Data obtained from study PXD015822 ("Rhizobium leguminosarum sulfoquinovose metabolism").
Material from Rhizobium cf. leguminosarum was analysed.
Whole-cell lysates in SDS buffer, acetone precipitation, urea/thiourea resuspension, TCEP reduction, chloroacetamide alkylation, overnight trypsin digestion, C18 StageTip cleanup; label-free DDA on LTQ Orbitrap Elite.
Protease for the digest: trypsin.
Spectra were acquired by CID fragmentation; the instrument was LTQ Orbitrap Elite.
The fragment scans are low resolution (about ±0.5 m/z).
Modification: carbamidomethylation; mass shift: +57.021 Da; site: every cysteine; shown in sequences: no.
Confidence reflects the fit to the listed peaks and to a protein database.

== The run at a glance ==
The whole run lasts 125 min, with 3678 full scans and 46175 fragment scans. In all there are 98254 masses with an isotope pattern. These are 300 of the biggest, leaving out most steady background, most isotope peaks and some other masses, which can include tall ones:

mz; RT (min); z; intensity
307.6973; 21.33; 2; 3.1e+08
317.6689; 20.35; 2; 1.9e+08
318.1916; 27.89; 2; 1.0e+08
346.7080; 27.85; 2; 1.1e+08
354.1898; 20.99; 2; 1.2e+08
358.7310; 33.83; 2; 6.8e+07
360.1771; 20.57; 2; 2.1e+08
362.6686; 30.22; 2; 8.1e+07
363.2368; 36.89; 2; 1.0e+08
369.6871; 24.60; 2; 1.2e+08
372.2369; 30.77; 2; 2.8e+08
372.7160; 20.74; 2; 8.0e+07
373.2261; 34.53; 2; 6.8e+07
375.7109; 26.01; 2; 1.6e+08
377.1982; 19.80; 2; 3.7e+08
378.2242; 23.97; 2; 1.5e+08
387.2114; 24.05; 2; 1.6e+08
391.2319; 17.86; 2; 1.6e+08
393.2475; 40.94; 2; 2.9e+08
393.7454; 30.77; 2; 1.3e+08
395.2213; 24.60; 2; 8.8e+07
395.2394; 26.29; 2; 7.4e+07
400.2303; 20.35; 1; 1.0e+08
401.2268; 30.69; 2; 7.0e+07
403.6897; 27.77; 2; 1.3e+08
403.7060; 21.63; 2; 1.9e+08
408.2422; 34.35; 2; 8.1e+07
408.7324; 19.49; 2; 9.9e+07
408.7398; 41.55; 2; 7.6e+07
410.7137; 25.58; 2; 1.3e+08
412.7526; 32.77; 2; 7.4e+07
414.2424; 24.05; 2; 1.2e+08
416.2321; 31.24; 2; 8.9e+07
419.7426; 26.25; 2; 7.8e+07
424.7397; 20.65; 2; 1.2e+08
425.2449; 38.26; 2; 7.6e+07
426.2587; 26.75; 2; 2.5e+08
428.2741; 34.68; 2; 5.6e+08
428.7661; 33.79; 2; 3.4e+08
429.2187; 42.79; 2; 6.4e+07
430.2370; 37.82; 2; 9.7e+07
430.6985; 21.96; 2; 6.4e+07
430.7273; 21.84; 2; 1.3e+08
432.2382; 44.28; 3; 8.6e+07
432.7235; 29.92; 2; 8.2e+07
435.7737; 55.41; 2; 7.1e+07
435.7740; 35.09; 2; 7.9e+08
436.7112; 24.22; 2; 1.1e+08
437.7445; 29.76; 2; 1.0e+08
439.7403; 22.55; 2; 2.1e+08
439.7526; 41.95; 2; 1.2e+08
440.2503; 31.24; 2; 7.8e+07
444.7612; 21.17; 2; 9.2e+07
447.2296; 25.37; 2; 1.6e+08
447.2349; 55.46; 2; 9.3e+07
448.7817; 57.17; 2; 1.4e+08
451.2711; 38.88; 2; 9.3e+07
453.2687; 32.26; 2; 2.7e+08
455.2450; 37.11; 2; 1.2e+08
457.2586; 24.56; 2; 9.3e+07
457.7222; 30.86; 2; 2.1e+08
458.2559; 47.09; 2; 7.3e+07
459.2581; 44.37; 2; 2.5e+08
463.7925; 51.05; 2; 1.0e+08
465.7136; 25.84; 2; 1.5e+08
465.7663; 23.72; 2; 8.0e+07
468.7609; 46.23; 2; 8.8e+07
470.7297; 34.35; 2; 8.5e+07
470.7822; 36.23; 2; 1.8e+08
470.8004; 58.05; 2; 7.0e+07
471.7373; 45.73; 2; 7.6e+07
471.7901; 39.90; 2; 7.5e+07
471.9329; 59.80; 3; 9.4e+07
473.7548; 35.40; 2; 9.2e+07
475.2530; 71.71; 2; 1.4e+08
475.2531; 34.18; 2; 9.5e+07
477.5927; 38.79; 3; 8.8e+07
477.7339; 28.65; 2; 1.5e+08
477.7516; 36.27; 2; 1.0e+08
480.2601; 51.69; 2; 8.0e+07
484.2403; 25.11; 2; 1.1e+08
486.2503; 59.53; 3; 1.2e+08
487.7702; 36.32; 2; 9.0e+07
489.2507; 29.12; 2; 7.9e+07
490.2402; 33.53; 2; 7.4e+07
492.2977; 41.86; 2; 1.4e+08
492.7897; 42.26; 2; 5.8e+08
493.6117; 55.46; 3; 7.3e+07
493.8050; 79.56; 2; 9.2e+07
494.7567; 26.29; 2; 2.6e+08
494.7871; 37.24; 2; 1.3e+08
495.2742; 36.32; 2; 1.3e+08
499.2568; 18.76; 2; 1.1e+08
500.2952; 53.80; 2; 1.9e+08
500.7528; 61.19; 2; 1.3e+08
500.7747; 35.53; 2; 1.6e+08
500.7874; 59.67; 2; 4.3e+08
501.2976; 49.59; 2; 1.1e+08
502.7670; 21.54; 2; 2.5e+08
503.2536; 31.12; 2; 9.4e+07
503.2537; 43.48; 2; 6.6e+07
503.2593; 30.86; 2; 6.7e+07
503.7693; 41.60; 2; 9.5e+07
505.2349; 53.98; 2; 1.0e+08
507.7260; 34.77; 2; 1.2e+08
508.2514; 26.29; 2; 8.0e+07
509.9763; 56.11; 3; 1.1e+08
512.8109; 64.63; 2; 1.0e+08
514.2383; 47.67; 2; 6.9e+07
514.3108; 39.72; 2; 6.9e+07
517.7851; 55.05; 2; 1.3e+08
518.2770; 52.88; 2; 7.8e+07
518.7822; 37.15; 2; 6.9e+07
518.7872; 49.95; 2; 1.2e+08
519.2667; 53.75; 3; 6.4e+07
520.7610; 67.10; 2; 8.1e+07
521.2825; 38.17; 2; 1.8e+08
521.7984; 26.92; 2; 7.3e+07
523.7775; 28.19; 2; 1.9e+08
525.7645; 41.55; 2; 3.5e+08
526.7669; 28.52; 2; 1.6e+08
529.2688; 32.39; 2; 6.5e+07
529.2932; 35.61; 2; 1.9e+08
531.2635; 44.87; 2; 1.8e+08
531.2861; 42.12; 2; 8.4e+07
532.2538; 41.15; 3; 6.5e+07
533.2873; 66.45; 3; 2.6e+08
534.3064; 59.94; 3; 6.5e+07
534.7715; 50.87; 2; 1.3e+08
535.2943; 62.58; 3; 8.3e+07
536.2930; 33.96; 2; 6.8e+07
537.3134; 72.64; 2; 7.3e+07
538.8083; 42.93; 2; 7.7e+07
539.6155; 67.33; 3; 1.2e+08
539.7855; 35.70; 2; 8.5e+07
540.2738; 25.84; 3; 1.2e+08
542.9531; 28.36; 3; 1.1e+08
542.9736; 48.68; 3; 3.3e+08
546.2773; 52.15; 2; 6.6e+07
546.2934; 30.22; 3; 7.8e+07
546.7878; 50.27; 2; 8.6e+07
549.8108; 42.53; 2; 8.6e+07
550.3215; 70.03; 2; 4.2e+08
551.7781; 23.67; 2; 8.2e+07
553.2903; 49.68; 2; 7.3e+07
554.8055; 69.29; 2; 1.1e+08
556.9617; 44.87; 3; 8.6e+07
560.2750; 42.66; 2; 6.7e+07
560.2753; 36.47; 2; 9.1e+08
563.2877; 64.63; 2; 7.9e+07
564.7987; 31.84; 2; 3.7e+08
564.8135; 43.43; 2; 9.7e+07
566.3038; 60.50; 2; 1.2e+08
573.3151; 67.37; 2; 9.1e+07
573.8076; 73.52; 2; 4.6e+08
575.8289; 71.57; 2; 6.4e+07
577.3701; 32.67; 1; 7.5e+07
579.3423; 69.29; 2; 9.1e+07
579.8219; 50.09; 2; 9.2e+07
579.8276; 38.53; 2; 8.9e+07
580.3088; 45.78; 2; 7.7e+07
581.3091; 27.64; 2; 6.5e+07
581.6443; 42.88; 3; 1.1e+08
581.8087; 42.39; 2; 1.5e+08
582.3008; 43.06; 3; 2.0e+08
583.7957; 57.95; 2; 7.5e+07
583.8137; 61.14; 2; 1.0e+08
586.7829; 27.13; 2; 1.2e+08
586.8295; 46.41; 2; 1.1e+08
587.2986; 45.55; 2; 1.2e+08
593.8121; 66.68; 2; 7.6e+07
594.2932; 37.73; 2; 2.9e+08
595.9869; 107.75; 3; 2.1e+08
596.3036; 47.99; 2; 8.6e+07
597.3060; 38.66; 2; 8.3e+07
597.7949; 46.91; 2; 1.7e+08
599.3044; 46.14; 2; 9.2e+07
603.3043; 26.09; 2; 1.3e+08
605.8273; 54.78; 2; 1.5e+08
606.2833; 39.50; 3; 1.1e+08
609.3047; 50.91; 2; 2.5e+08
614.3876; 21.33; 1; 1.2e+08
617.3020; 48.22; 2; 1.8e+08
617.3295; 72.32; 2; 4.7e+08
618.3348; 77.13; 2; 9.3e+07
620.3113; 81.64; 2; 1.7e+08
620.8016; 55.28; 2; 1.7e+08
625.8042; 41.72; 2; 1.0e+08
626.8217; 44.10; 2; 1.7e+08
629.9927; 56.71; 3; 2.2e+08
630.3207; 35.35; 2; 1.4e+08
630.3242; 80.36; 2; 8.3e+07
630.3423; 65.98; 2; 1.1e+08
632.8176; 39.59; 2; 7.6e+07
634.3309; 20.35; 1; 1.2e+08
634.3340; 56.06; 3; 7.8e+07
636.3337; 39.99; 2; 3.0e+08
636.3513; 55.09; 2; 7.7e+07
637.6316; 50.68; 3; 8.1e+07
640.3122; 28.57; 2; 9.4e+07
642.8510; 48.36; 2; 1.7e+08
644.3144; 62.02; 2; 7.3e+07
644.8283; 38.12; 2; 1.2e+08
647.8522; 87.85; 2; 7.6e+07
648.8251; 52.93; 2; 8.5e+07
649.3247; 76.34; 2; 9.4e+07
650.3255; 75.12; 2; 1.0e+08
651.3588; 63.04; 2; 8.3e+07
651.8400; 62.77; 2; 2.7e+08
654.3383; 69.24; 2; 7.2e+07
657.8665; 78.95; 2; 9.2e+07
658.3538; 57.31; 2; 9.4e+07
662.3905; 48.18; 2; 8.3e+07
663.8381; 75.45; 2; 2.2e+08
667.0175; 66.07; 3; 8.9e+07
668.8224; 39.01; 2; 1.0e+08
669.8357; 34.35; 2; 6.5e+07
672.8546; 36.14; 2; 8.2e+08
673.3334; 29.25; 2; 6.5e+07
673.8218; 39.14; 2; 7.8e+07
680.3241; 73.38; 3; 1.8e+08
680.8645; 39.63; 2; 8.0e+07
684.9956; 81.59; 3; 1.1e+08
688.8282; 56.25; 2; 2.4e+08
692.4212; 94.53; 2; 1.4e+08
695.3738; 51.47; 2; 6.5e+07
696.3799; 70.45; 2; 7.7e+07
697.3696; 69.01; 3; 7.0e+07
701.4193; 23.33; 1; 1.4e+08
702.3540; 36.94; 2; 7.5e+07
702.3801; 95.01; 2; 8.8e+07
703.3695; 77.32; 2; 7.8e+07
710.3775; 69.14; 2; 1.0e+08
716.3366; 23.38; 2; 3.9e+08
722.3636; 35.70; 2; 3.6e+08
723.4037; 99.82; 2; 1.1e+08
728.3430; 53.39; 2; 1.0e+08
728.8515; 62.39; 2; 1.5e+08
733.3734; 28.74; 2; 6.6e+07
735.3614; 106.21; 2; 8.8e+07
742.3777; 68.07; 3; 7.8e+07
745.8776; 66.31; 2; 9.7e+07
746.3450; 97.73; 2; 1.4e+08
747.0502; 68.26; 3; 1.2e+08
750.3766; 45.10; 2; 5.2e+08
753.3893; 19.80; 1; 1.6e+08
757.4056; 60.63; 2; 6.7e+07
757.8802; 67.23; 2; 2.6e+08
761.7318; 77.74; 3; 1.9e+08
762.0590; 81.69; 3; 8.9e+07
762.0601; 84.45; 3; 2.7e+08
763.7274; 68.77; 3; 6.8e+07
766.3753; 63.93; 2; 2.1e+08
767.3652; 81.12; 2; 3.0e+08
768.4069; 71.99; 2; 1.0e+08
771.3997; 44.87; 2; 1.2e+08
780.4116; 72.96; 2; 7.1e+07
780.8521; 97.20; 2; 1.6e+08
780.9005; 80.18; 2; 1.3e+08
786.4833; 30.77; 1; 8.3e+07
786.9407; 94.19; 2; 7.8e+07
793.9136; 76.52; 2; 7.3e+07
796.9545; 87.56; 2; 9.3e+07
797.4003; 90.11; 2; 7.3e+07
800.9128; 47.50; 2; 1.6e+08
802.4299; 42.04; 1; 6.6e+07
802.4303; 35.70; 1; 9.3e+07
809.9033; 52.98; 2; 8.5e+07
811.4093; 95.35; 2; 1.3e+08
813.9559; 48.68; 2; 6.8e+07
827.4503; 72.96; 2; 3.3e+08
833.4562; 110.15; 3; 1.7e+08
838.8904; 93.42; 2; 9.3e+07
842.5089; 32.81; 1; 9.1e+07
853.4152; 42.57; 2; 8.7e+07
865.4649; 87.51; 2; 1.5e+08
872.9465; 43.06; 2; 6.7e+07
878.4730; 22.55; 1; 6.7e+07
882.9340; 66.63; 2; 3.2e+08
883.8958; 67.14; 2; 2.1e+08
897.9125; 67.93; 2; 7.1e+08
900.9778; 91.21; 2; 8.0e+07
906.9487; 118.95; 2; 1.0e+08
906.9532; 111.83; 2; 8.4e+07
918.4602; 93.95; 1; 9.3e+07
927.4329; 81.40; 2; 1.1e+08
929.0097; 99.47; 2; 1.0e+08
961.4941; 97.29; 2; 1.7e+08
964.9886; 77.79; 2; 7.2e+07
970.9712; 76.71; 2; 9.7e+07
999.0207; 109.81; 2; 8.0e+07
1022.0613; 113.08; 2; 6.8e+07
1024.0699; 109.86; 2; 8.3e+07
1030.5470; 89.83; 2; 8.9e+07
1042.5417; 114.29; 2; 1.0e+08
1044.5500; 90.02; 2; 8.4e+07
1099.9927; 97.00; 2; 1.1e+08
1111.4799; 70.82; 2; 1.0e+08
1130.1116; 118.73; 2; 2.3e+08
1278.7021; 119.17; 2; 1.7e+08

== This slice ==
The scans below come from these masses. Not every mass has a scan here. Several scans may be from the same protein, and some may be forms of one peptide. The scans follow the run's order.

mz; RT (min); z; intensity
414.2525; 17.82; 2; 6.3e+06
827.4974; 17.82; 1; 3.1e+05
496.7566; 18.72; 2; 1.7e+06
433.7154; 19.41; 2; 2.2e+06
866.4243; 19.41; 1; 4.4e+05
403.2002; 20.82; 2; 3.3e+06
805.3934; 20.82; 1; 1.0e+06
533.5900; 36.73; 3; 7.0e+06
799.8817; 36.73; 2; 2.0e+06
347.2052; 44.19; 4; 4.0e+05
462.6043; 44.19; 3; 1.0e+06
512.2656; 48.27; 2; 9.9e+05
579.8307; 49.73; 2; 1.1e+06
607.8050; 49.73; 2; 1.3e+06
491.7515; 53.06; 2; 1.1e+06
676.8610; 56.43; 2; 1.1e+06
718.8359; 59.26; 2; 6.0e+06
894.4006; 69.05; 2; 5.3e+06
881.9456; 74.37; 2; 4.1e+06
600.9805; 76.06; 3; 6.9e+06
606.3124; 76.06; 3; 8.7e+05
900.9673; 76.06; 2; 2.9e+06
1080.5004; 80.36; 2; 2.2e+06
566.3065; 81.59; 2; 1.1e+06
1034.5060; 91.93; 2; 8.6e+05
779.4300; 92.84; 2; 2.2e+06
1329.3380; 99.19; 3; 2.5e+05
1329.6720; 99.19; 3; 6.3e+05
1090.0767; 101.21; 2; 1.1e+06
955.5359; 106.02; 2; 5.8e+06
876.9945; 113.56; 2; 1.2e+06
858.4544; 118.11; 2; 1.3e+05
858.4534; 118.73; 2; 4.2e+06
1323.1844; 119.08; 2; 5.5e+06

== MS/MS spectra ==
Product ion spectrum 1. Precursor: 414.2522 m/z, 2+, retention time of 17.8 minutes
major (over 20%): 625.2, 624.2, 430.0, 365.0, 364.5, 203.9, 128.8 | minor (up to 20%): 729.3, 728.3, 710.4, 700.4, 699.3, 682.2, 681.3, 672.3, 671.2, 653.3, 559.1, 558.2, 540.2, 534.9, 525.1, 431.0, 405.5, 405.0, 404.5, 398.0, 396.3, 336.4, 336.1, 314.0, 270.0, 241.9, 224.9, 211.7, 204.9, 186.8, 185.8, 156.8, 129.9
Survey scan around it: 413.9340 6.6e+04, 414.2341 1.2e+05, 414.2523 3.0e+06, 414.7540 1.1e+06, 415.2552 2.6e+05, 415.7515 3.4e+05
Peptide call: VGLKPEGK
Match confidence: 0.99
Source protein: aminomethyltransferase (gcvT, A0A7Y2R665, Rhizobium laguerreae)
Ions assigned: a2 or y1-H2O 128.8 | b2 156.8 | y2 203.9 | a3 241.9 | b3 270.0 | y6++ 336.1 | y7++ 364.5 | b4 398.0 | prec-H2O++ 405.0 | y4 430.0 | y4 13C 431.0 | y5-H2O 540.2 | y5 558.2 | y5 13C 559.1 | b6 624.2 | b6 13C 625.2 | y6 671.2 | y6 13C 672.3 | b7 681.3 | b7 13C 682.2 | y7-H2O 710.4 | y7 728.3 | y7 13C 729.3

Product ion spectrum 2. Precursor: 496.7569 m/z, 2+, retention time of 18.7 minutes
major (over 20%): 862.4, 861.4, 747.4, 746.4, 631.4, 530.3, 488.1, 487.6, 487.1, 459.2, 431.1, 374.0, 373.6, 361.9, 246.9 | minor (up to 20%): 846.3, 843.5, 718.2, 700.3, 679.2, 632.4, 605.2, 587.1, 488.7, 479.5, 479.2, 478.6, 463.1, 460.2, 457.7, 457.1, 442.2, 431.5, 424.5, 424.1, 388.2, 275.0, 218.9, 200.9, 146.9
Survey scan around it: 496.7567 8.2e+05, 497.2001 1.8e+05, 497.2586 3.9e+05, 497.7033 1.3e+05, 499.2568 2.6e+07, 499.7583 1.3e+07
Peptide call: MDDTAALKK
Match confidence: 0.99
Source protein: aminomethyltransferase (gcvT, A0A7Y2R665, Rhizobium laguerreae)
Ions assigned: y1 146.9 | a2 218.9 | b2 246.9 | y2 275.0 | b3 361.9 | y7++ 373.6 | y3 388.2 | y8++ 431.1 | y4-NH3 442.2 | y4 459.2 | y4 13C 460.2 | b4 463.1 | prec-H2O++ 487.6 | y5 530.3 | b6-H2O 587.1 | b6 605.2 | y6 631.4 | y6 13C 632.4 | b7-H2O 700.3 | b7 718.2 | y7 746.4 | y7 13C 747.4 | y8-H2O 843.5 | b8 846.3 | y8 861.4 | y8 13C 862.4

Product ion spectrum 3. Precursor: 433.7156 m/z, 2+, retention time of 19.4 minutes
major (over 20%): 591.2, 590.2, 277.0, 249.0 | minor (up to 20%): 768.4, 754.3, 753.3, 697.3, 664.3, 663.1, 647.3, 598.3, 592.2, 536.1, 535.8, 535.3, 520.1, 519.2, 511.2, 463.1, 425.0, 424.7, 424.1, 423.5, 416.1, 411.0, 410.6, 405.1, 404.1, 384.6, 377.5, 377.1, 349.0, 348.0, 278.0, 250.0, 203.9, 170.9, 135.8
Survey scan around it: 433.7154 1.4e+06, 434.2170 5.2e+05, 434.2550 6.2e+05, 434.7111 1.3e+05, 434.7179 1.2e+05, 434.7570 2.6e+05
Peptide call: LYADAEGK
Match confidence: 0.99
Source protein: aminomethyltransferase (gcvT, A0A7Y2R665, Rhizobium laguerreae)
Ions assigned: imm Y 135.8 | y2 203.9 | a2 249.0 | b2 277.0 | b3 348.0 | y4 404.1 | y4 13C 405.1 | prec-H2O++ 424.7 | y5 519.2 | y5 13C 520.1 | y6 590.2 | y6 13C 591.2 | y7 753.3 | y7 13C 754.3

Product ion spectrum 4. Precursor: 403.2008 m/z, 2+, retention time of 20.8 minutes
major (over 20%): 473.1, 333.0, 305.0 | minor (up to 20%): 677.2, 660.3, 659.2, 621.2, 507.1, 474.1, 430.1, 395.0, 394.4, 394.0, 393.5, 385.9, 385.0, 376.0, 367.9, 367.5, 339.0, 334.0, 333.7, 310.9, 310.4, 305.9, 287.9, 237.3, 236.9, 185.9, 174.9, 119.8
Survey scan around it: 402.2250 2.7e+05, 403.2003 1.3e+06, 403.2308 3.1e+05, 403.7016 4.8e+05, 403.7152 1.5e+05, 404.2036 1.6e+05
Peptide call: AGGFPGSGR
Match confidence: 0.99
Source protein: aminomethyltransferase (gcvT, A0A7Y2R665, Rhizobium laguerreae)
Ions assigned: y1 174.9 | b3 185.9 | y5++ 236.9 | a4 305.0 | b4 333.0 | y7++ 339.0 | y8++ 367.5 | y4 376.0 | prec-H2O++ 394.0 | b5 430.1 | y5 473.1 | y5 13C 474.1 | y7-H2O 659.2 | y7-H2O 13C 660.3 | y7 677.2

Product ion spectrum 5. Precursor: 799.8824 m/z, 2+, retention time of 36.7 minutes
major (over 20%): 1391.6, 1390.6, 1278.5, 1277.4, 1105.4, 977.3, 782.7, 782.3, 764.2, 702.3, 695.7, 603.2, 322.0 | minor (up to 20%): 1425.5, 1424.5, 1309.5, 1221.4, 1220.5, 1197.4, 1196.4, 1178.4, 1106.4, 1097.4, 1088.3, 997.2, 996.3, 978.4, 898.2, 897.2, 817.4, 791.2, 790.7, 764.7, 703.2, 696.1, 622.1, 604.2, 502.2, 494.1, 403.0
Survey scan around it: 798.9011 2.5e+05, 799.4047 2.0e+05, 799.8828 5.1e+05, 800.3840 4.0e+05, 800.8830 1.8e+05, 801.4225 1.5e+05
Peptide call: AHIGDQCDVTVLDR
Match confidence: 0.99
Source protein: aminomethyltransferase (gcvT, A0A7Y2R665, Rhizobium laguerreae)
Ions assigned: b3 322.0 | y3 403.0 | b5 494.1 | y4 502.2 | y5 603.2 | b6 622.1 | y12++ 695.7 | y6 702.3 | y6 13C 703.2 | y13++ 764.7 | b7 782.3 | prec-H2O++ 790.7 | y7 817.4 | b8 897.2 | b8 13C 898.2 | y8 977.3 | y8 13C 978.4 | b9 996.3 | b9 13C 997.2 | y9-NH3 1088.3 | b10 1097.4 | y9 1105.4 | y9 13C 1106.4 | b11-H2O 1178.4 | b11 1196.4 | b11 13C 1197.4 | y10 1220.5 | y10 13C 1221.4 | y11 1277.4 | y11 13C 1278.5 | b12 1309.5 | y12 1390.6 | y12 13C 1391.6 | b13 1424.5 | b13 13C 1425.5

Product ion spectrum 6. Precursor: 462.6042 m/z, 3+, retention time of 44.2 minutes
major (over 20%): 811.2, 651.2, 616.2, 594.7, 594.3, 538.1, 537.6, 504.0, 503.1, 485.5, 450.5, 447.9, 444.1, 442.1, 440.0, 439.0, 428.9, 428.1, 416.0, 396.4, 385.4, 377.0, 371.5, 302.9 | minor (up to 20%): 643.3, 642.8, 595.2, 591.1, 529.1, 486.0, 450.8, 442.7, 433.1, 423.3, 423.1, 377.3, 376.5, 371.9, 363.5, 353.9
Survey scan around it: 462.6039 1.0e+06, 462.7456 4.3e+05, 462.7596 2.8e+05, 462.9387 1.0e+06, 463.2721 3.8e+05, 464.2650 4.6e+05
Peptide call: TPLHALHLSLGAR
Match confidence: 0.99
Source protein: aminomethyltransferase (gcvT, A0A7Y2R665, Rhizobium laguerreae)
Ions assigned: y3 302.9 | y7++ 377.0 | b7++ 385.4 | y4 416.0 | y12+++ 428.9 | b8++ 442.1 | b9++ 485.5 | y5 503.1 | y5 13C 504.0 | y10++ 537.6 | y11++ 594.3 | y6 616.2 | y12++ 643.3

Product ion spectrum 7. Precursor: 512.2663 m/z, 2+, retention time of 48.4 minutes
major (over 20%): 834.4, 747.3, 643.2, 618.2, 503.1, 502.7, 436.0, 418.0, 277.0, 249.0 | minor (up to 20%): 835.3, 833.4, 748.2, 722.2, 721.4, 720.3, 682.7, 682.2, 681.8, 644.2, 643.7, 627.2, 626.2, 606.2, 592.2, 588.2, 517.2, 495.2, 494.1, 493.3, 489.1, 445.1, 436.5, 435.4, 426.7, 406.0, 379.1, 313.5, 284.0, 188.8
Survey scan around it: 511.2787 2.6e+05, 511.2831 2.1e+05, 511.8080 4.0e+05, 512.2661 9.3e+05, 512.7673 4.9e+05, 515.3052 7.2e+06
Peptide call: YIETVWGR
Match confidence: 0.98
Source protein: Cell cycle response regulator CtrA (ctrA, A0A154IGA5, Rhizobium leguminosarum)
Ions assigned: a2 249.0 | b2 277.0 | b3 406.0 | y3 418.0 | b4-H2O 489.1 | prec-H2O++ 503.1 | y4 517.2 | b5-H2O 588.2 | b5 606.2 | y5 618.2 | y6 747.3 | y6 13C 748.2

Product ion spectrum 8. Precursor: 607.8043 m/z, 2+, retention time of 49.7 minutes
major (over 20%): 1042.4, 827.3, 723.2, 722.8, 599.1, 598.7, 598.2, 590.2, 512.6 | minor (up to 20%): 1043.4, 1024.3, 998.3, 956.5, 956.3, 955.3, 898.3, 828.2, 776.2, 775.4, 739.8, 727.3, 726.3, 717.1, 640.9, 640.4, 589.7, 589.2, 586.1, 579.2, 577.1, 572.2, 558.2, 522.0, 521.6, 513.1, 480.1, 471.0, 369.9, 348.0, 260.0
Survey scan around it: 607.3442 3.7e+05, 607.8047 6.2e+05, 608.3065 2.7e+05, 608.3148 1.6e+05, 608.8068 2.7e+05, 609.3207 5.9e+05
Peptide call: TASGATFVFDAK
Match confidence: 0.95
Source protein: Plasmid partitioning protein RepB (repB, A0A7Y2R102, Rhizobium laguerreae)
Ions assigned: b3 260.0 | b5-H2O 369.9 | b6-H2O 471.0 | y4 480.1 | y10-H2O++ 512.6 | y10++ 521.6 | y5 579.2 | prec-H2O++ 598.7 | b8-H2O 717.1 | y6 726.3 | y6 13C 727.3 | y7 827.3 | y7 13C 828.2 | y8 898.3 | y9 955.3 | y9 13C 956.3 | y10-H2O 1024.3 | y10 1042.4 | y10 13C 1043.4

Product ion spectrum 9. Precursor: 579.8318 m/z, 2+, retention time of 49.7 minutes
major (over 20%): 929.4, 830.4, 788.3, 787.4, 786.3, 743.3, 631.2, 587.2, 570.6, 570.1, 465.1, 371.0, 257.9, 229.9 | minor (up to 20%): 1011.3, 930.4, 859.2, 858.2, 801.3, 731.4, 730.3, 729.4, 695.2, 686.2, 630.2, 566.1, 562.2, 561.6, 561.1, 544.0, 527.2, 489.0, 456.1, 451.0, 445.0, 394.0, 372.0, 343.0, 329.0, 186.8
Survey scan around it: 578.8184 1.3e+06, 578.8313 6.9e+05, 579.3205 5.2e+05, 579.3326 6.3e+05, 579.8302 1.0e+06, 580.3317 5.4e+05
Peptide call: TQVSGVPVMIK
Match confidence: 0.95
Source protein: Plasmid partitioning protein RepB (repB, A0A7Y2R102, Rhizobium laguerreae)
Ions assigned: b2 229.9 | b3 329.0 | b5-NH3 456.1 | y9++ 465.1 | prec-H2O++ 570.6 | y5 587.2 | y6 686.2 | y7 743.3 | y8 830.4 | y9 929.4 | y9 13C 930.4

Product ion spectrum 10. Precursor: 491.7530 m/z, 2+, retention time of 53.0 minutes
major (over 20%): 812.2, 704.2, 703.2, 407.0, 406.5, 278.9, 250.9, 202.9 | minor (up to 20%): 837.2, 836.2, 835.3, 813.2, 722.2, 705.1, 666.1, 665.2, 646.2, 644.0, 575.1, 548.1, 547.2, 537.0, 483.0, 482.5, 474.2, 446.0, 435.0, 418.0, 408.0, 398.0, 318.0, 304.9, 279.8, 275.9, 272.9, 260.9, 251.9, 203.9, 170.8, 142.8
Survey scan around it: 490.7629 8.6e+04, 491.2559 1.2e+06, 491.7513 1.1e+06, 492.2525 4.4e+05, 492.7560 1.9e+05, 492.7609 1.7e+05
Peptide call: GLFQEFNK
Match confidence: 0.99
Source protein: Plasmid partitioning protein RepB (repB, A0A7Y2R102, Rhizobium laguerreae)
Ions assigned: a2 142.8 | y2 260.9 | b3 318.0 | y6++ 406.5 | y3 408.0 | a4 418.0 | b4 446.0 | prec-H2O++ 482.5 | y4 537.0 | a5 547.2 | b5 575.1 | y5 665.2 | y5 13C 666.1 | b6 722.2 | y6 812.2 | y6 13C 813.2 | b7 836.2 | b7 13C 837.2

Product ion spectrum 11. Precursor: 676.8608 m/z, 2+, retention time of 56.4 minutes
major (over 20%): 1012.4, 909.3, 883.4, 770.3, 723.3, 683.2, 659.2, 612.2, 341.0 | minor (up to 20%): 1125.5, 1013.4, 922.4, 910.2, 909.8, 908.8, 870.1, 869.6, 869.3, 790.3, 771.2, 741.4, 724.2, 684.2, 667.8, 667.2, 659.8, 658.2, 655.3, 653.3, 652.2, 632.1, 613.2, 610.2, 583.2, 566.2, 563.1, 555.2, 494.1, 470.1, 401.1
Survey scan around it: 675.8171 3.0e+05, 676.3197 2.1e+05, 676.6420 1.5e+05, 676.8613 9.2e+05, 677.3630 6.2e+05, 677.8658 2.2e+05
Peptide call: NLIEISAPNPER
Match confidence: 0.99
Source protein: Plasmid partitioning protein RepB (repB, A0A7Y2R102, Rhizobium laguerreae)
Ions assigned: b3 341.0 | y3 401.1 | b4 470.1 | a5 555.2 | y10++ 563.1 | b5-NH3 566.2 | b5 583.2 | y5 612.2 | y5 13C 613.2 | b6-H2O 652.2 | b6-NH3 653.3 | prec-H2O++ 667.8 | y6 683.2 | y6 13C 684.2 | b7-H2O 723.3 | b7 741.4 | y7 770.3 | y7 13C 771.2 | y8 883.4 | y9 1012.4 | y9 13C 1013.4 | y10 1125.5

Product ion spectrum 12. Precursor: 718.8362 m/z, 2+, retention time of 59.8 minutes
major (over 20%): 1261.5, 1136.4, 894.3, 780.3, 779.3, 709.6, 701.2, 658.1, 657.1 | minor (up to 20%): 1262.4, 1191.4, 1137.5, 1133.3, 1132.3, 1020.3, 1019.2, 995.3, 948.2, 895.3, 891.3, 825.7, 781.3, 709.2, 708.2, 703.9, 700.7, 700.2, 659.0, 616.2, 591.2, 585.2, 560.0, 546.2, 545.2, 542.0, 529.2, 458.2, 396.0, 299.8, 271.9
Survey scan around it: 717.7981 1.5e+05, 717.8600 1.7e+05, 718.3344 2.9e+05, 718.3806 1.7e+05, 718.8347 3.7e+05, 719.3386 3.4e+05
Peptide call: EIGGGEGHEGPLER
Match confidence: 0.25
Close rivals: other, 0.75
Source protein: Uncharacterized protein (FHS25_006265, A0ABR6GJR0, Rhizobium laguerreae), if the peptide is right
Ions assigned: a3 271.9 | b3 299.8 | b5-H2O 396.0 | y6 700.2 | prec-H2O++ 709.6 | y8 894.3 | y8 13C 895.3

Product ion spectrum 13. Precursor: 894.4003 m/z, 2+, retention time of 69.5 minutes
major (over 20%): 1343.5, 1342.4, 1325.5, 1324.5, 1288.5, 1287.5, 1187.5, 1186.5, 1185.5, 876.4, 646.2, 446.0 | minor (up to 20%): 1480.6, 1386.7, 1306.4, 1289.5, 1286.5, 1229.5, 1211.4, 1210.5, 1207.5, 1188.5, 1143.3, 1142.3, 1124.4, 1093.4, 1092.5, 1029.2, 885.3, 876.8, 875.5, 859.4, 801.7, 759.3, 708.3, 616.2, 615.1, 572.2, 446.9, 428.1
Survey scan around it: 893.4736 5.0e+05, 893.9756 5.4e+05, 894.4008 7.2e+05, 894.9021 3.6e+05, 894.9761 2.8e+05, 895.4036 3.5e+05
Peptide call: SGYSGEDGFEISIPSDK
Match confidence: 0.90
Source protein: aminomethyltransferase (gcvT, A0A7Y2R665, Rhizobium laguerreae)
Ions assigned: y4-H2O 428.1 | y4 446.0 | y4 13C 446.9 | y6 646.2 | y7 759.3 | prec-H2O++ 885.3 | b10 1029.2 | y10 1092.5 | y10 13C 1093.4 | b11-H2O 1124.4 | b11 1142.3 | b11 13C 1143.3 | y11 1207.5 | b12-H2O 1211.4 | b12 1229.5 | b13-H2O 1324.5 | b13-H2O 13C 1325.5 | b13 1342.4 | b13 13C 1343.5 | y14 1480.6

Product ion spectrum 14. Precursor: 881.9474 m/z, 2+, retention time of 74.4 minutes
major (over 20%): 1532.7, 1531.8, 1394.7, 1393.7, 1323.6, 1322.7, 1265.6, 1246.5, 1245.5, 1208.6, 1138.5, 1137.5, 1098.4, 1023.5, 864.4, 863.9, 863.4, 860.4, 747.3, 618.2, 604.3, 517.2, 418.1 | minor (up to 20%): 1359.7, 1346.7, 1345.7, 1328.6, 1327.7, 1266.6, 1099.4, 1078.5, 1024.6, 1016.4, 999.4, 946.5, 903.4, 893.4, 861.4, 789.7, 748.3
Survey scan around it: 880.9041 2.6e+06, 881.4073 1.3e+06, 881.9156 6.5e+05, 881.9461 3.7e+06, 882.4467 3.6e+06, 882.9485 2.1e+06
Against scan 7, this peptide measures about 739.36 Da heavier. Recurring here: that scan's y3, y4, y5 and y6. Shifted by that mass: scan 7's b2 to 1016.4 (b11 here), b5 to 1345.7 (b14 here).
Peptide call: LANAAGGANYIETVWGR
Match confidence: 0.99
Source protein: Cell cycle response regulator CtrA (ctrA, A0A154IGA5, Rhizobium leguminosarum)
Ions assigned: y3 418.1 | y4 517.2 | y5 618.2 | y6 747.3 | y6 13C 748.3 | y15++ 789.7 | y7 860.4 | y7 13C 861.4 | b10 903.4 | b11-NH3 999.4 | b11 1016.4 | y8 1023.5 | y8 13C 1024.6 | y9 1137.5 | y9 13C 1138.5 | y10 1208.6 | b13 1246.5 | y11 1265.6 | y11 13C 1266.6 | y12 1322.7 | y12 13C 1323.6 | b14-H2O 1327.7 | b14-NH3 1328.6 | b14 1345.7 | b14 13C 1346.7 | y13 1393.7 | y13 13C 1394.7 | b15 1531.8 | b15 13C 1532.7

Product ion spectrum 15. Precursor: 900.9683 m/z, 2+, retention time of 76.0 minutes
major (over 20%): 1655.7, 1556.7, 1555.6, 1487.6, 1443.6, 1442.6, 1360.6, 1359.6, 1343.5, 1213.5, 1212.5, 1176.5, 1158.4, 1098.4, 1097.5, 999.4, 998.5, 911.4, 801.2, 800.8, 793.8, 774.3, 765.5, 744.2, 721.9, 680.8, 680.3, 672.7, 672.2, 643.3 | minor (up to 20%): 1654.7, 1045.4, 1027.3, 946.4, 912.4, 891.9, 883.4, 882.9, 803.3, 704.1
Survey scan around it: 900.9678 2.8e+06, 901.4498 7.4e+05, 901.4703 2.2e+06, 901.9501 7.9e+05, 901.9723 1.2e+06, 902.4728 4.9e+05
Peptide call: AEAGLFDVSHMGQVIVK
Match confidence: 0.99
Source protein: aminomethyltransferase (gcvT, A0A7Y2R665, Rhizobium laguerreae)
Ions assigned: y6 643.3 | b13++ 672.2 | y12++ 680.3 | b7 704.1 | b14++ 721.9 | y14++ 765.5 | y7 774.3 | y15++ 800.8 | b8 803.3 | prec-H2O++ 891.9 | y8 911.4 | y8 13C 912.4 | y9 998.5 | y9 13C 999.4 | b10 1027.3 | y10 1097.5 | y10 13C 1098.4 | b11 1158.4 | y11 1212.5 | y11 13C 1213.5 | b13 1343.5 | y12 1359.6 | y12 13C 1360.6 | b14 1442.6 | b14 13C 1443.6 | b15 1555.6 | b16 1654.7 | b16 13C 1655.7

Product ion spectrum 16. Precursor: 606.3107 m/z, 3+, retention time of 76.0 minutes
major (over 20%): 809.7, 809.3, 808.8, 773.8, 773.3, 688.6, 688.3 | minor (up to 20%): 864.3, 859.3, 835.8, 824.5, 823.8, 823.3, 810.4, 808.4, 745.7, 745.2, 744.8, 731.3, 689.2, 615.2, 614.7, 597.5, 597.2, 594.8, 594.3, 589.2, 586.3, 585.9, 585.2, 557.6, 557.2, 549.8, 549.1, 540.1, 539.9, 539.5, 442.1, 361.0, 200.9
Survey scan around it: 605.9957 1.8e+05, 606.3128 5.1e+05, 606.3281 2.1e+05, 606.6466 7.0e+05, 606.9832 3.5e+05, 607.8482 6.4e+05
Relative to scan 15, the neutral mass is about 15.99 Da heavier. Moved by the same mass, divided by the ion's charge: that scan's y12++ to 688.3, y14++ to 773.8, y15++ to 808.8.
Peptide call: AEAGLFDVSHM[Oxidation]GQVIVK
Match confidence: 0.99
Source protein: aminomethyltransferase (gcvT, A0A7Y2R665, Rhizobium laguerreae)
Ions assigned: b2 200.9 | b5 442.1 | y10++ 557.2 | b6 589.2 | y11++ 614.7 | y12++ 688.3 | y13++ 744.8 | y14++ 773.8 | y15++ 808.8

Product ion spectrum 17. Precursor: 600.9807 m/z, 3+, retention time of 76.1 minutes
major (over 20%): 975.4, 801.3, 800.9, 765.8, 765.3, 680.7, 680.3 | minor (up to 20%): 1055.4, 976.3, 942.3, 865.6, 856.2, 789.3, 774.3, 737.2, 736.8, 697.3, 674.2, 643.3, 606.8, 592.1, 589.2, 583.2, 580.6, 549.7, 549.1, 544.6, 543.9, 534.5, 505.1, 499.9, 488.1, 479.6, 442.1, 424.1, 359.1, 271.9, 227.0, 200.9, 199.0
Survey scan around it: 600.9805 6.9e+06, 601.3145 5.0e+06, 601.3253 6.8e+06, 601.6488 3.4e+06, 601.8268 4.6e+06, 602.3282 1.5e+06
The same neutral mass as scan 15, at another charge and at about the same time. The peaks in common include scan 15's y6, y12++, y14++ and y15++.
Peptide call: AEAGLFDVSHMGQVIVK
Match confidence: 0.99
Source protein: aminomethyltransferase (gcvT, A0A7Y2R665, Rhizobium laguerreae)
Ions assigned: b2 200.9 | b3 271.9 | b5 442.1 | y10++ 549.1 | b6 589.2 | y11++ 606.8 | y6 643.3 | y12++ 680.3 | y13++ 736.8 | y14++ 765.3 | y15++ 800.9 | y16++ 865.6

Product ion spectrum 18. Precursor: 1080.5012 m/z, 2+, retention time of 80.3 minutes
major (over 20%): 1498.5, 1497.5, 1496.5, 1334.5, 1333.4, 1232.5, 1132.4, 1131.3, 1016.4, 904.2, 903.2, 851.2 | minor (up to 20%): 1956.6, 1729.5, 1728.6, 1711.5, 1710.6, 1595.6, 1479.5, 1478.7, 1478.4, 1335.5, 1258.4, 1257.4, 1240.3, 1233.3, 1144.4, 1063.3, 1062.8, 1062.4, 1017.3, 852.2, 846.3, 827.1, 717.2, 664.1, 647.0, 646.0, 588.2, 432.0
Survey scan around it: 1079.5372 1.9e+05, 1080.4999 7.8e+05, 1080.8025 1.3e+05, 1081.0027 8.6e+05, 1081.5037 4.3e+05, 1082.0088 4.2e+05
Peptide call: SESFNVYTTDLGEEGVDLGK
Match confidence: 0.99
Source protein: Cell cycle response regulator CtrA (ctrA, A0A154IGA5, Rhizobium leguminosarum)
Ions assigned: y4 432.0 | y6 588.2 | b6-H2O 646.0 | b6 664.1 | y7 717.2 | b7 827.1 | y8 846.3 | y9 903.2 | y9 13C 904.2 | y10 1016.4 | y10 13C 1017.3 | y11 1131.3 | y11 13C 1132.4 | b10 1144.4 | y12 1232.5 | y12 13C 1233.3 | b11 1257.4 | b11 13C 1258.4 | y13 1333.4 | y13 13C 1334.5 | y14-NH3 1479.5 | y14 1496.5 | y14 13C 1497.5 | y15 1595.6 | b16-H2O 1710.6 | b16-H2O 13C 1711.5 | b16 1728.6 | b16 13C 1729.5 | b18 1956.6

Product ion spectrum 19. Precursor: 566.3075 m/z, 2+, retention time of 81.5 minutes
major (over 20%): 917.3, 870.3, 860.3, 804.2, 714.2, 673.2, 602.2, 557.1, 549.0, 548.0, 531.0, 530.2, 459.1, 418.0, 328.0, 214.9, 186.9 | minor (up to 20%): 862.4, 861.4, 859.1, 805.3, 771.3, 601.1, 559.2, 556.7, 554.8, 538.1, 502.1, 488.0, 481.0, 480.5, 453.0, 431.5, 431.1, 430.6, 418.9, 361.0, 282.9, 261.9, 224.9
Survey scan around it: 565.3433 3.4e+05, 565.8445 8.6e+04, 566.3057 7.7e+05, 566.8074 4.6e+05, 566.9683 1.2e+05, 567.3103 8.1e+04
Peptide call: DVIMAALGVDK
Match confidence: 0.99
Source protein: Plasmid partitioning protein RepB (repB, A0A7Y2R102, Rhizobium laguerreae)
Ions assigned: a2 186.9 | b2 214.9 | y2 261.9 | b3 328.0 | y3 361.0 | y4 418.0 | y4 13C 418.9 | a4 431.1 | b4 or y9++ 459.1 | a5 502.1 | b5 530.2 | y5 531.0 | prec-H2O++ 557.1 | b6 601.1 | y6 602.2 | y7 673.2 | b7 714.2 | b8 771.3 | y8 804.2 | y8 13C 805.3 | b9 870.3 | y9 917.3

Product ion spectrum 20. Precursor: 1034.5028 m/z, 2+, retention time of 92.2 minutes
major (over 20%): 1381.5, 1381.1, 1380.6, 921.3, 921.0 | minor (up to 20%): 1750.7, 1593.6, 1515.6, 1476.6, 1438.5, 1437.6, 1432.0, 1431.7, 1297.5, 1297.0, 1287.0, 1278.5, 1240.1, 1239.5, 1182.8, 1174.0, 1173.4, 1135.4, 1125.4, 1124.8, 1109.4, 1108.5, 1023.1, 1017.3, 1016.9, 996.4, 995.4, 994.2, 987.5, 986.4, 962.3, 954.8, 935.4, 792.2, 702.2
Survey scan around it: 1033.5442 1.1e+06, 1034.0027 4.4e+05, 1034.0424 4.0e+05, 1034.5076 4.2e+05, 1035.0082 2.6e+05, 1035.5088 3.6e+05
Peptide call: unknown

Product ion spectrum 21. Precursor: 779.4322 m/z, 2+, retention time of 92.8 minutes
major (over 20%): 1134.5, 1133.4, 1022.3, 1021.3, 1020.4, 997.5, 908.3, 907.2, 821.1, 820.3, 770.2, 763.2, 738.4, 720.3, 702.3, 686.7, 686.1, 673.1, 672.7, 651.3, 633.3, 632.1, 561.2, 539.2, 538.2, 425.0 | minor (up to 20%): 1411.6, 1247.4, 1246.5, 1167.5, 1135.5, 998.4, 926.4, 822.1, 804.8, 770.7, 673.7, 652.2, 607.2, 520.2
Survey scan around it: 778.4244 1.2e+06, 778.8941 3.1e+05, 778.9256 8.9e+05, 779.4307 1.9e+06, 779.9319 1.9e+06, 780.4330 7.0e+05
Peptide call: TPILILSGMAGIEDK
Match confidence: 0.99
Source protein: Cell cycle response regulator CtrA (ctrA, A0A154IGA5, Rhizobium leguminosarum)
Ions assigned: b4 425.0 | b5-H2O 520.2 | b5 538.2 | b5 13C 539.2 | y5 561.2 | y6 632.1 | b6 651.3 | b6 13C 652.2 | b7-H2O 720.3 | b7 738.4 | y7 763.2 | prec-H2O++ 770.2 | y8 820.3 | y8 13C 821.1 | y9 907.2 | y9 13C 908.3 | b9 926.4 | b10 997.5 | b10 13C 998.4 | y10 1020.4 | y10 13C 1021.3 | y11 1133.4 | y11 13C 1134.5 | b12 1167.5 | y12 1246.5 | b14 1411.6

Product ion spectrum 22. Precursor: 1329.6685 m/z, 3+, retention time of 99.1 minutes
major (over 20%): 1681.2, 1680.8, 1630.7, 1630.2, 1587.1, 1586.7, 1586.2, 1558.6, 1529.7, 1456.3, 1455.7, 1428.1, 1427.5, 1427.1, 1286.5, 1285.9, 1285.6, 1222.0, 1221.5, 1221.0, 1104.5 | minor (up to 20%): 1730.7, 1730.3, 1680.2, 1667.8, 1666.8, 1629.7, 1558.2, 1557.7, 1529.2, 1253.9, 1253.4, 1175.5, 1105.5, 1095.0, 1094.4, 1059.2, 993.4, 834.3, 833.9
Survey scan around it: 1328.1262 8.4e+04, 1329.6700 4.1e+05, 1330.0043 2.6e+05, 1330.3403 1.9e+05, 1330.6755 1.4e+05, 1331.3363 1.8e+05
Peptide call: VEIGEVTSGGFGPSVEGPVAMGYVPVSHAAPGTLVYAEVR as its M+1 isotope
Match confidence: 0.90
Source protein: a variant or close relative of aminomethyltransferase (gcvT, A0A7Y2R665, Rhizobium laguerreae)
Ions assigned: y16++ 833.9 | y20++ 1059.2 | y21++ 1094.4 | y10 1104.5 | y10 13C 1105.5 | y11 1175.5 | y24++ 1221.5 | y38+++ 1253.4 | y25++ 1285.9 | y28++ 1427.5 | y29++ 1455.7 | y30++ 1529.7 | y31++ 1558.2 | y32++ 1586.7 | y33++ 1630.2 | y16 1666.8 | y16 13C 1667.8 | y34++ 1680.8 | y35++ 1730.3

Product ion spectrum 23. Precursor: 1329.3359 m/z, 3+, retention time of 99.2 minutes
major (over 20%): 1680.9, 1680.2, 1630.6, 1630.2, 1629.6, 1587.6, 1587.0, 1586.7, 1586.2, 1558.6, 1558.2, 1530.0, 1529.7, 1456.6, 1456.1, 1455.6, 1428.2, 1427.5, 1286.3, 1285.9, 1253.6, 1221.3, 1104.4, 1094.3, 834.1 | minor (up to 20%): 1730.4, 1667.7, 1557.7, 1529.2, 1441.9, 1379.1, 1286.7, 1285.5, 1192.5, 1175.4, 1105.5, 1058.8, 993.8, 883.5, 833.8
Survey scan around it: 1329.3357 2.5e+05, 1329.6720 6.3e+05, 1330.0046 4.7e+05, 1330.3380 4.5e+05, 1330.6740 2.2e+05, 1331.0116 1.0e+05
Peptide call: VEIGEVTSGGFGPSVEGPVAMGYVPVSHAAPGTLVYAEVR
Match confidence: 0.90
Source protein: a variant or close relative of aminomethyltransferase (gcvT, A0A7Y2R665, Rhizobium laguerreae)
Ions assigned: y16++ 834.1 | y17++ 883.5 | y19++ 993.8 | y20++ 1058.8 | y10 1104.4 | y10 13C 1105.5 | y11 1175.4 | y23++ 1192.5 | y24++ 1221.3 | y38+++ 1253.6 | y25++ 1285.9 | y27++ 1379.1 | y28++ 1427.5 | b30++ 1441.9 | y29++ 1456.1 | y30++ 1529.7 | y31++ 1558.2 | y32++ 1586.7 | y33++ 1629.6 | y34++ 1680.2

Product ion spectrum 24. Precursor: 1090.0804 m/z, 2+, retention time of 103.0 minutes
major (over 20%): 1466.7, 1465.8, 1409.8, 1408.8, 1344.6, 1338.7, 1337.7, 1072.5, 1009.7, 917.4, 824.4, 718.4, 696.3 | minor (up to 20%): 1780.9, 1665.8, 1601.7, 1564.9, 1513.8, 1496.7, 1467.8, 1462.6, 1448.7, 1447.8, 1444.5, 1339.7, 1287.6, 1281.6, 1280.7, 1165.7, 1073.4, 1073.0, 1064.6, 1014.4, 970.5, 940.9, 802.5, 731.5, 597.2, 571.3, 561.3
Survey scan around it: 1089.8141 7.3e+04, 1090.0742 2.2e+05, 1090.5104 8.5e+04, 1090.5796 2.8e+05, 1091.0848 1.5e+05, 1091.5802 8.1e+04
Peptide call: unassigned

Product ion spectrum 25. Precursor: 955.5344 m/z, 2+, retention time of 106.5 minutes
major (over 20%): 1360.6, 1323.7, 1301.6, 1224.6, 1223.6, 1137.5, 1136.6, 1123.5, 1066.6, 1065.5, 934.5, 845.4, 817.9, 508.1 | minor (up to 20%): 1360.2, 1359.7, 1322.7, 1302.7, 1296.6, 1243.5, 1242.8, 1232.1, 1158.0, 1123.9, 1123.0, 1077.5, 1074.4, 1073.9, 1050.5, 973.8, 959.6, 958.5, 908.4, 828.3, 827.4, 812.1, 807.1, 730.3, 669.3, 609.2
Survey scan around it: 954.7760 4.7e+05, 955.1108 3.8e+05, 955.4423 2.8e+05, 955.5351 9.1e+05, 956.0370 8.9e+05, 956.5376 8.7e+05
Peptide call: YLPITVSALPFVTPTYK
Match confidence: 0.99
Source protein: a variant or close relative of aminomethyltransferase (gcvT, A0A7Y2R665, Rhizobium laguerreae)
Ions assigned: y4 508.1 | y5 609.2 | b6-H2O 669.3 | y15++ 817.9 | b8-H2O 827.4 | b8 845.4 | y8-H2O 934.5 | b9 958.5 | y9 1065.5 | y9 13C 1066.6 | y10 1136.6 | y11 1223.6 | b12 1301.6 | b12 13C 1302.7 | y12 1322.7

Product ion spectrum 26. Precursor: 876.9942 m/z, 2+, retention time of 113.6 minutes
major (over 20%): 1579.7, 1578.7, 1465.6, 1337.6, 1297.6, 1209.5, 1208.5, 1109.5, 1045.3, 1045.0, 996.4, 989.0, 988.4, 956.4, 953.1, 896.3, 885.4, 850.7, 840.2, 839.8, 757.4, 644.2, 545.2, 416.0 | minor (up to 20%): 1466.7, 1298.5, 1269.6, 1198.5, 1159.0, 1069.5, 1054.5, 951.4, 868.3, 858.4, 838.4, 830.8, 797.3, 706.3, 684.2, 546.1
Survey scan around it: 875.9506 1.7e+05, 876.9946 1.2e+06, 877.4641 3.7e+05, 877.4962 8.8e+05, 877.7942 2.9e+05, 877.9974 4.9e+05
Peptide call: LAIDAAELAQLVEQIR
Match confidence: 0.99
Source protein: Plasmid partitioning protein RepB (repB, A0A7Y2R102, Rhizobium laguerreae)
Ions assigned: y3 416.0 | y4 545.2 | y4 13C 546.1 | y5 644.2 | b7 684.2 | y6 757.4 | b8 797.3 | y7 885.4 | y8 956.4 | b10 996.4 | y9 1069.5 | b11 1109.5 | y10 1198.5 | b12 1208.5 | b12 13C 1209.5 | y11 1269.6 | b13 1337.6 | b14 1465.6 | b14 13C 1466.7 | b15 1578.7 | b15 13C 1579.7

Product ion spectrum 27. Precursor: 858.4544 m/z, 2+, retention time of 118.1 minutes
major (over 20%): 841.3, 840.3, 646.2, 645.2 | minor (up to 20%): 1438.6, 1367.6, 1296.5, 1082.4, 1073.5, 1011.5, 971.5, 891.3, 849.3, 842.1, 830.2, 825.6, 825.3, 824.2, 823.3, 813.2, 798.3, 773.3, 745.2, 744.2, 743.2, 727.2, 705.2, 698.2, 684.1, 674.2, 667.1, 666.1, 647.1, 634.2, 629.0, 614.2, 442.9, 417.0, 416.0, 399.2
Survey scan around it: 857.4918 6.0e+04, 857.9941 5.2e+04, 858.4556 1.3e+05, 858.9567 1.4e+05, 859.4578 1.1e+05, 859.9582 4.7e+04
Peptide call: AVEVLAELWADVAAMK
Match confidence: 0.90
Source protein: aminomethyltransferase (gcvT, A0A7Y2R665, Rhizobium laguerreae)
Ions assigned: b4 399.2 | y6 634.2 | y7 705.2 | y14++ 773.3 | b8 825.3 | prec-H2O++ 849.3 | y8 891.3 | b9 1011.5 | b10 1082.4 | b12 1296.5 | b13 1367.6 | b14 1438.6

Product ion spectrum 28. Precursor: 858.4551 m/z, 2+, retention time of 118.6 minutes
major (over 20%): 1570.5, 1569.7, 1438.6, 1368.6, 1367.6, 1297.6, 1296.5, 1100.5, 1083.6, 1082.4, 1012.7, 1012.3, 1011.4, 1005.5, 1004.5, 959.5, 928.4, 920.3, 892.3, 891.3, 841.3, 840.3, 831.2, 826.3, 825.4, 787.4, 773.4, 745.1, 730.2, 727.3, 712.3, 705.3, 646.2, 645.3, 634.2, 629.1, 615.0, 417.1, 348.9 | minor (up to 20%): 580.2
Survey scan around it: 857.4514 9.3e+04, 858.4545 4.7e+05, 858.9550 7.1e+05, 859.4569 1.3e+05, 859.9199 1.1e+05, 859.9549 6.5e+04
Same precursor as scan 27. Shared peaks include scan 27's b10, b12, b13, b14, y6, y7, y8 and y14++.
Peptide call: AVEVLAELWADVAAMK
Match confidence: 0.99
Source protein: aminomethyltransferase (gcvT, A0A7Y2R665, Rhizobium laguerreae)
Ions assigned: y3 348.9 | y6 634.2 | y7 705.3 | b7 712.3 | y14++ 773.4 | b8 825.4 | b8 13C 826.3 | y8 891.3 | y8 13C 892.3 | y9 1004.5 | y9 13C 1005.5 | b9 1011.4 | b9 13C 1012.3 | b10 1082.4 | b10 13C 1083.6 | b12 1296.5 | b12 13C 1297.6 | b13 1367.6 | b13 13C 1368.6 | b14 1438.6 | b15 1569.7 | b15 13C 1570.5

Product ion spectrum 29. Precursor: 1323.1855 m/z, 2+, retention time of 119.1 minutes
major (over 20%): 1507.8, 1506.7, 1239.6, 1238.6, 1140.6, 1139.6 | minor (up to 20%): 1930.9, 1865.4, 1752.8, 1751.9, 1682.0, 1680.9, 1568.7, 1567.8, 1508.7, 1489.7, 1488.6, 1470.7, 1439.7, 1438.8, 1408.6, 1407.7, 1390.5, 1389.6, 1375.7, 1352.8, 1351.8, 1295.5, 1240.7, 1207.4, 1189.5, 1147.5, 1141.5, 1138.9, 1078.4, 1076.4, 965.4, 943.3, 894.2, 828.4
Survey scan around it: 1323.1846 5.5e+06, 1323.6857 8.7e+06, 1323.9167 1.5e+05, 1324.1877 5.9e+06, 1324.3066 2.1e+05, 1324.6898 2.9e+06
Peptide call: SGSYEDAALALESLVPVDILGLAEGR
Match confidence: 0.90
Source protein: aminomethyltransferase (gcvT, A0A7Y2R665, Rhizobium laguerreae)
Ions assigned: y8 828.4 | b9 894.2 | b10 965.4 | b11 1078.4 | y11 1139.6 | y11 13C 1140.6 | b12-H2O 1189.5 | b12 1207.4 | y12 1238.6 | y12 13C 1239.6 | y13 1351.8 | y13 13C 1352.8 | b14-H2O 1389.6 | b14-H2O 13C 1390.5 | b14 1407.7 | b14 13C 1408.6 | y14 1438.8 | y14 13C 1439.7 | b15-H2O 1488.6 | b15 1506.7 | b15 13C 1507.8 | y15 1567.8 | y15 13C 1568.7 | y16 1680.9 | y16 13C 1682.0 | y17 1751.9 | b19 1930.9

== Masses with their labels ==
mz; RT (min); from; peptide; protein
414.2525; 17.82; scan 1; VGLKPEGK; gcvT
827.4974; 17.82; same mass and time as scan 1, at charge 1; VGLKPEGK; gcvT
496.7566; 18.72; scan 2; MDDTAALKK; gcvT
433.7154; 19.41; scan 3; LYADAEGK; gcvT
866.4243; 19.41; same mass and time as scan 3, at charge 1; LYADAEGK; gcvT
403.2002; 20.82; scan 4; AGGFPGSGR; gcvT
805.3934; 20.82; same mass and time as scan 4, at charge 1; AGGFPGSGR; gcvT
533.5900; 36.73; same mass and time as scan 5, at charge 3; AHIGDQCDVTVLDR; gcvT
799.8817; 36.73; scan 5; AHIGDQCDVTVLDR; gcvT
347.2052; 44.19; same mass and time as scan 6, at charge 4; TPLHALHLSLGAR; gcvT
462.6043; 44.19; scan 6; TPLHALHLSLGAR; gcvT
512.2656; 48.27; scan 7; YIETVWGR; ctrA
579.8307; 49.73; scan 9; TQVSGVPVMIK; repB
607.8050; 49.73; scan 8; TASGATFVFDAK; repB
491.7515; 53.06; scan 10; GLFQEFNK; repB
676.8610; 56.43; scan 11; NLIEISAPNPER; repB
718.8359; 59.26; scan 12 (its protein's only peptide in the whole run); EIGGGEGHEGPLER (only a guess); Uncharacterized protein (A0ABR6GJR0), if the peptide is right (rests on one peptide)
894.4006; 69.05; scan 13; SGYSGEDGFEISIPSDK; gcvT
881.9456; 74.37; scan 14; LANAAGGANYIETVWGR; ctrA
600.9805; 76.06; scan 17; AEAGLFDVSHMGQVIVK; gcvT
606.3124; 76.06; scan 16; AEAGLFDVSHM[Oxidation]GQVIVK; gcvT
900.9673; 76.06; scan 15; AEAGLFDVSHMGQVIVK; gcvT
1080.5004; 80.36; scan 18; SESFNVYTTDLGEEGVDLGK; ctrA
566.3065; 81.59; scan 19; DVIMAALGVDK; repB
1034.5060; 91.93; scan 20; unassigned; -
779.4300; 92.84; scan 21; TPILILSGMAGIEDK; ctrA
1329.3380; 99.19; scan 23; VEIGEVTSGGFGPSVEGPVAMGYVPVSHAAPGTLVYAEVR; a variant or close relative of gcvT
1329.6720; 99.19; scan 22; VEIGEVTSGGFGPSVEGPVAMGYVPVSHAAPGTLVYAEVR as its M+1 isotope; a variant or close relative of gcvT
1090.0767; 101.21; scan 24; unassigned; -
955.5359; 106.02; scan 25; YLPITVSALPFVTPTYK; a variant or close relative of gcvT
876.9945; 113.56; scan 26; LAIDAAELAQLVEQIR; repB
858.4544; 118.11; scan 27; AVEVLAELWADVAAMK; gcvT
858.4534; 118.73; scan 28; AVEVLAELWADVAAMK; gcvT
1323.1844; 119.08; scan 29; SGSYEDAALALESLVPVDILGLAEGR; gcvT

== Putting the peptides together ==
- Scans 1, 2, 3, 4, 5, 6, 13, 15, 16, 17, 22, 23, 25, 27, 28 and 29: 12 peptides of aminomethyltransferase (gcvT, A0A7Y2R665, Rhizobium laguerreae) or of its close relatives.
- Scans 7, 14, 18 and 21: 4 peptides of Cell cycle response regulator CtrA (ctrA, A0A154IGA5, Rhizobium leguminosarum). These scans cover residues 22-41, 73-87 and 201-217 of its 233 residues.
- Scans 8, 9, 10, 11, 19 and 26: 6 peptides of Plasmid partitioning protein RepB (repB, A0A7Y2R102, Rhizobium laguerreae). These scans cover residues 5-16, 88-103, 188-198, 284-294, 296-307 and 322-329 of its 333 residues.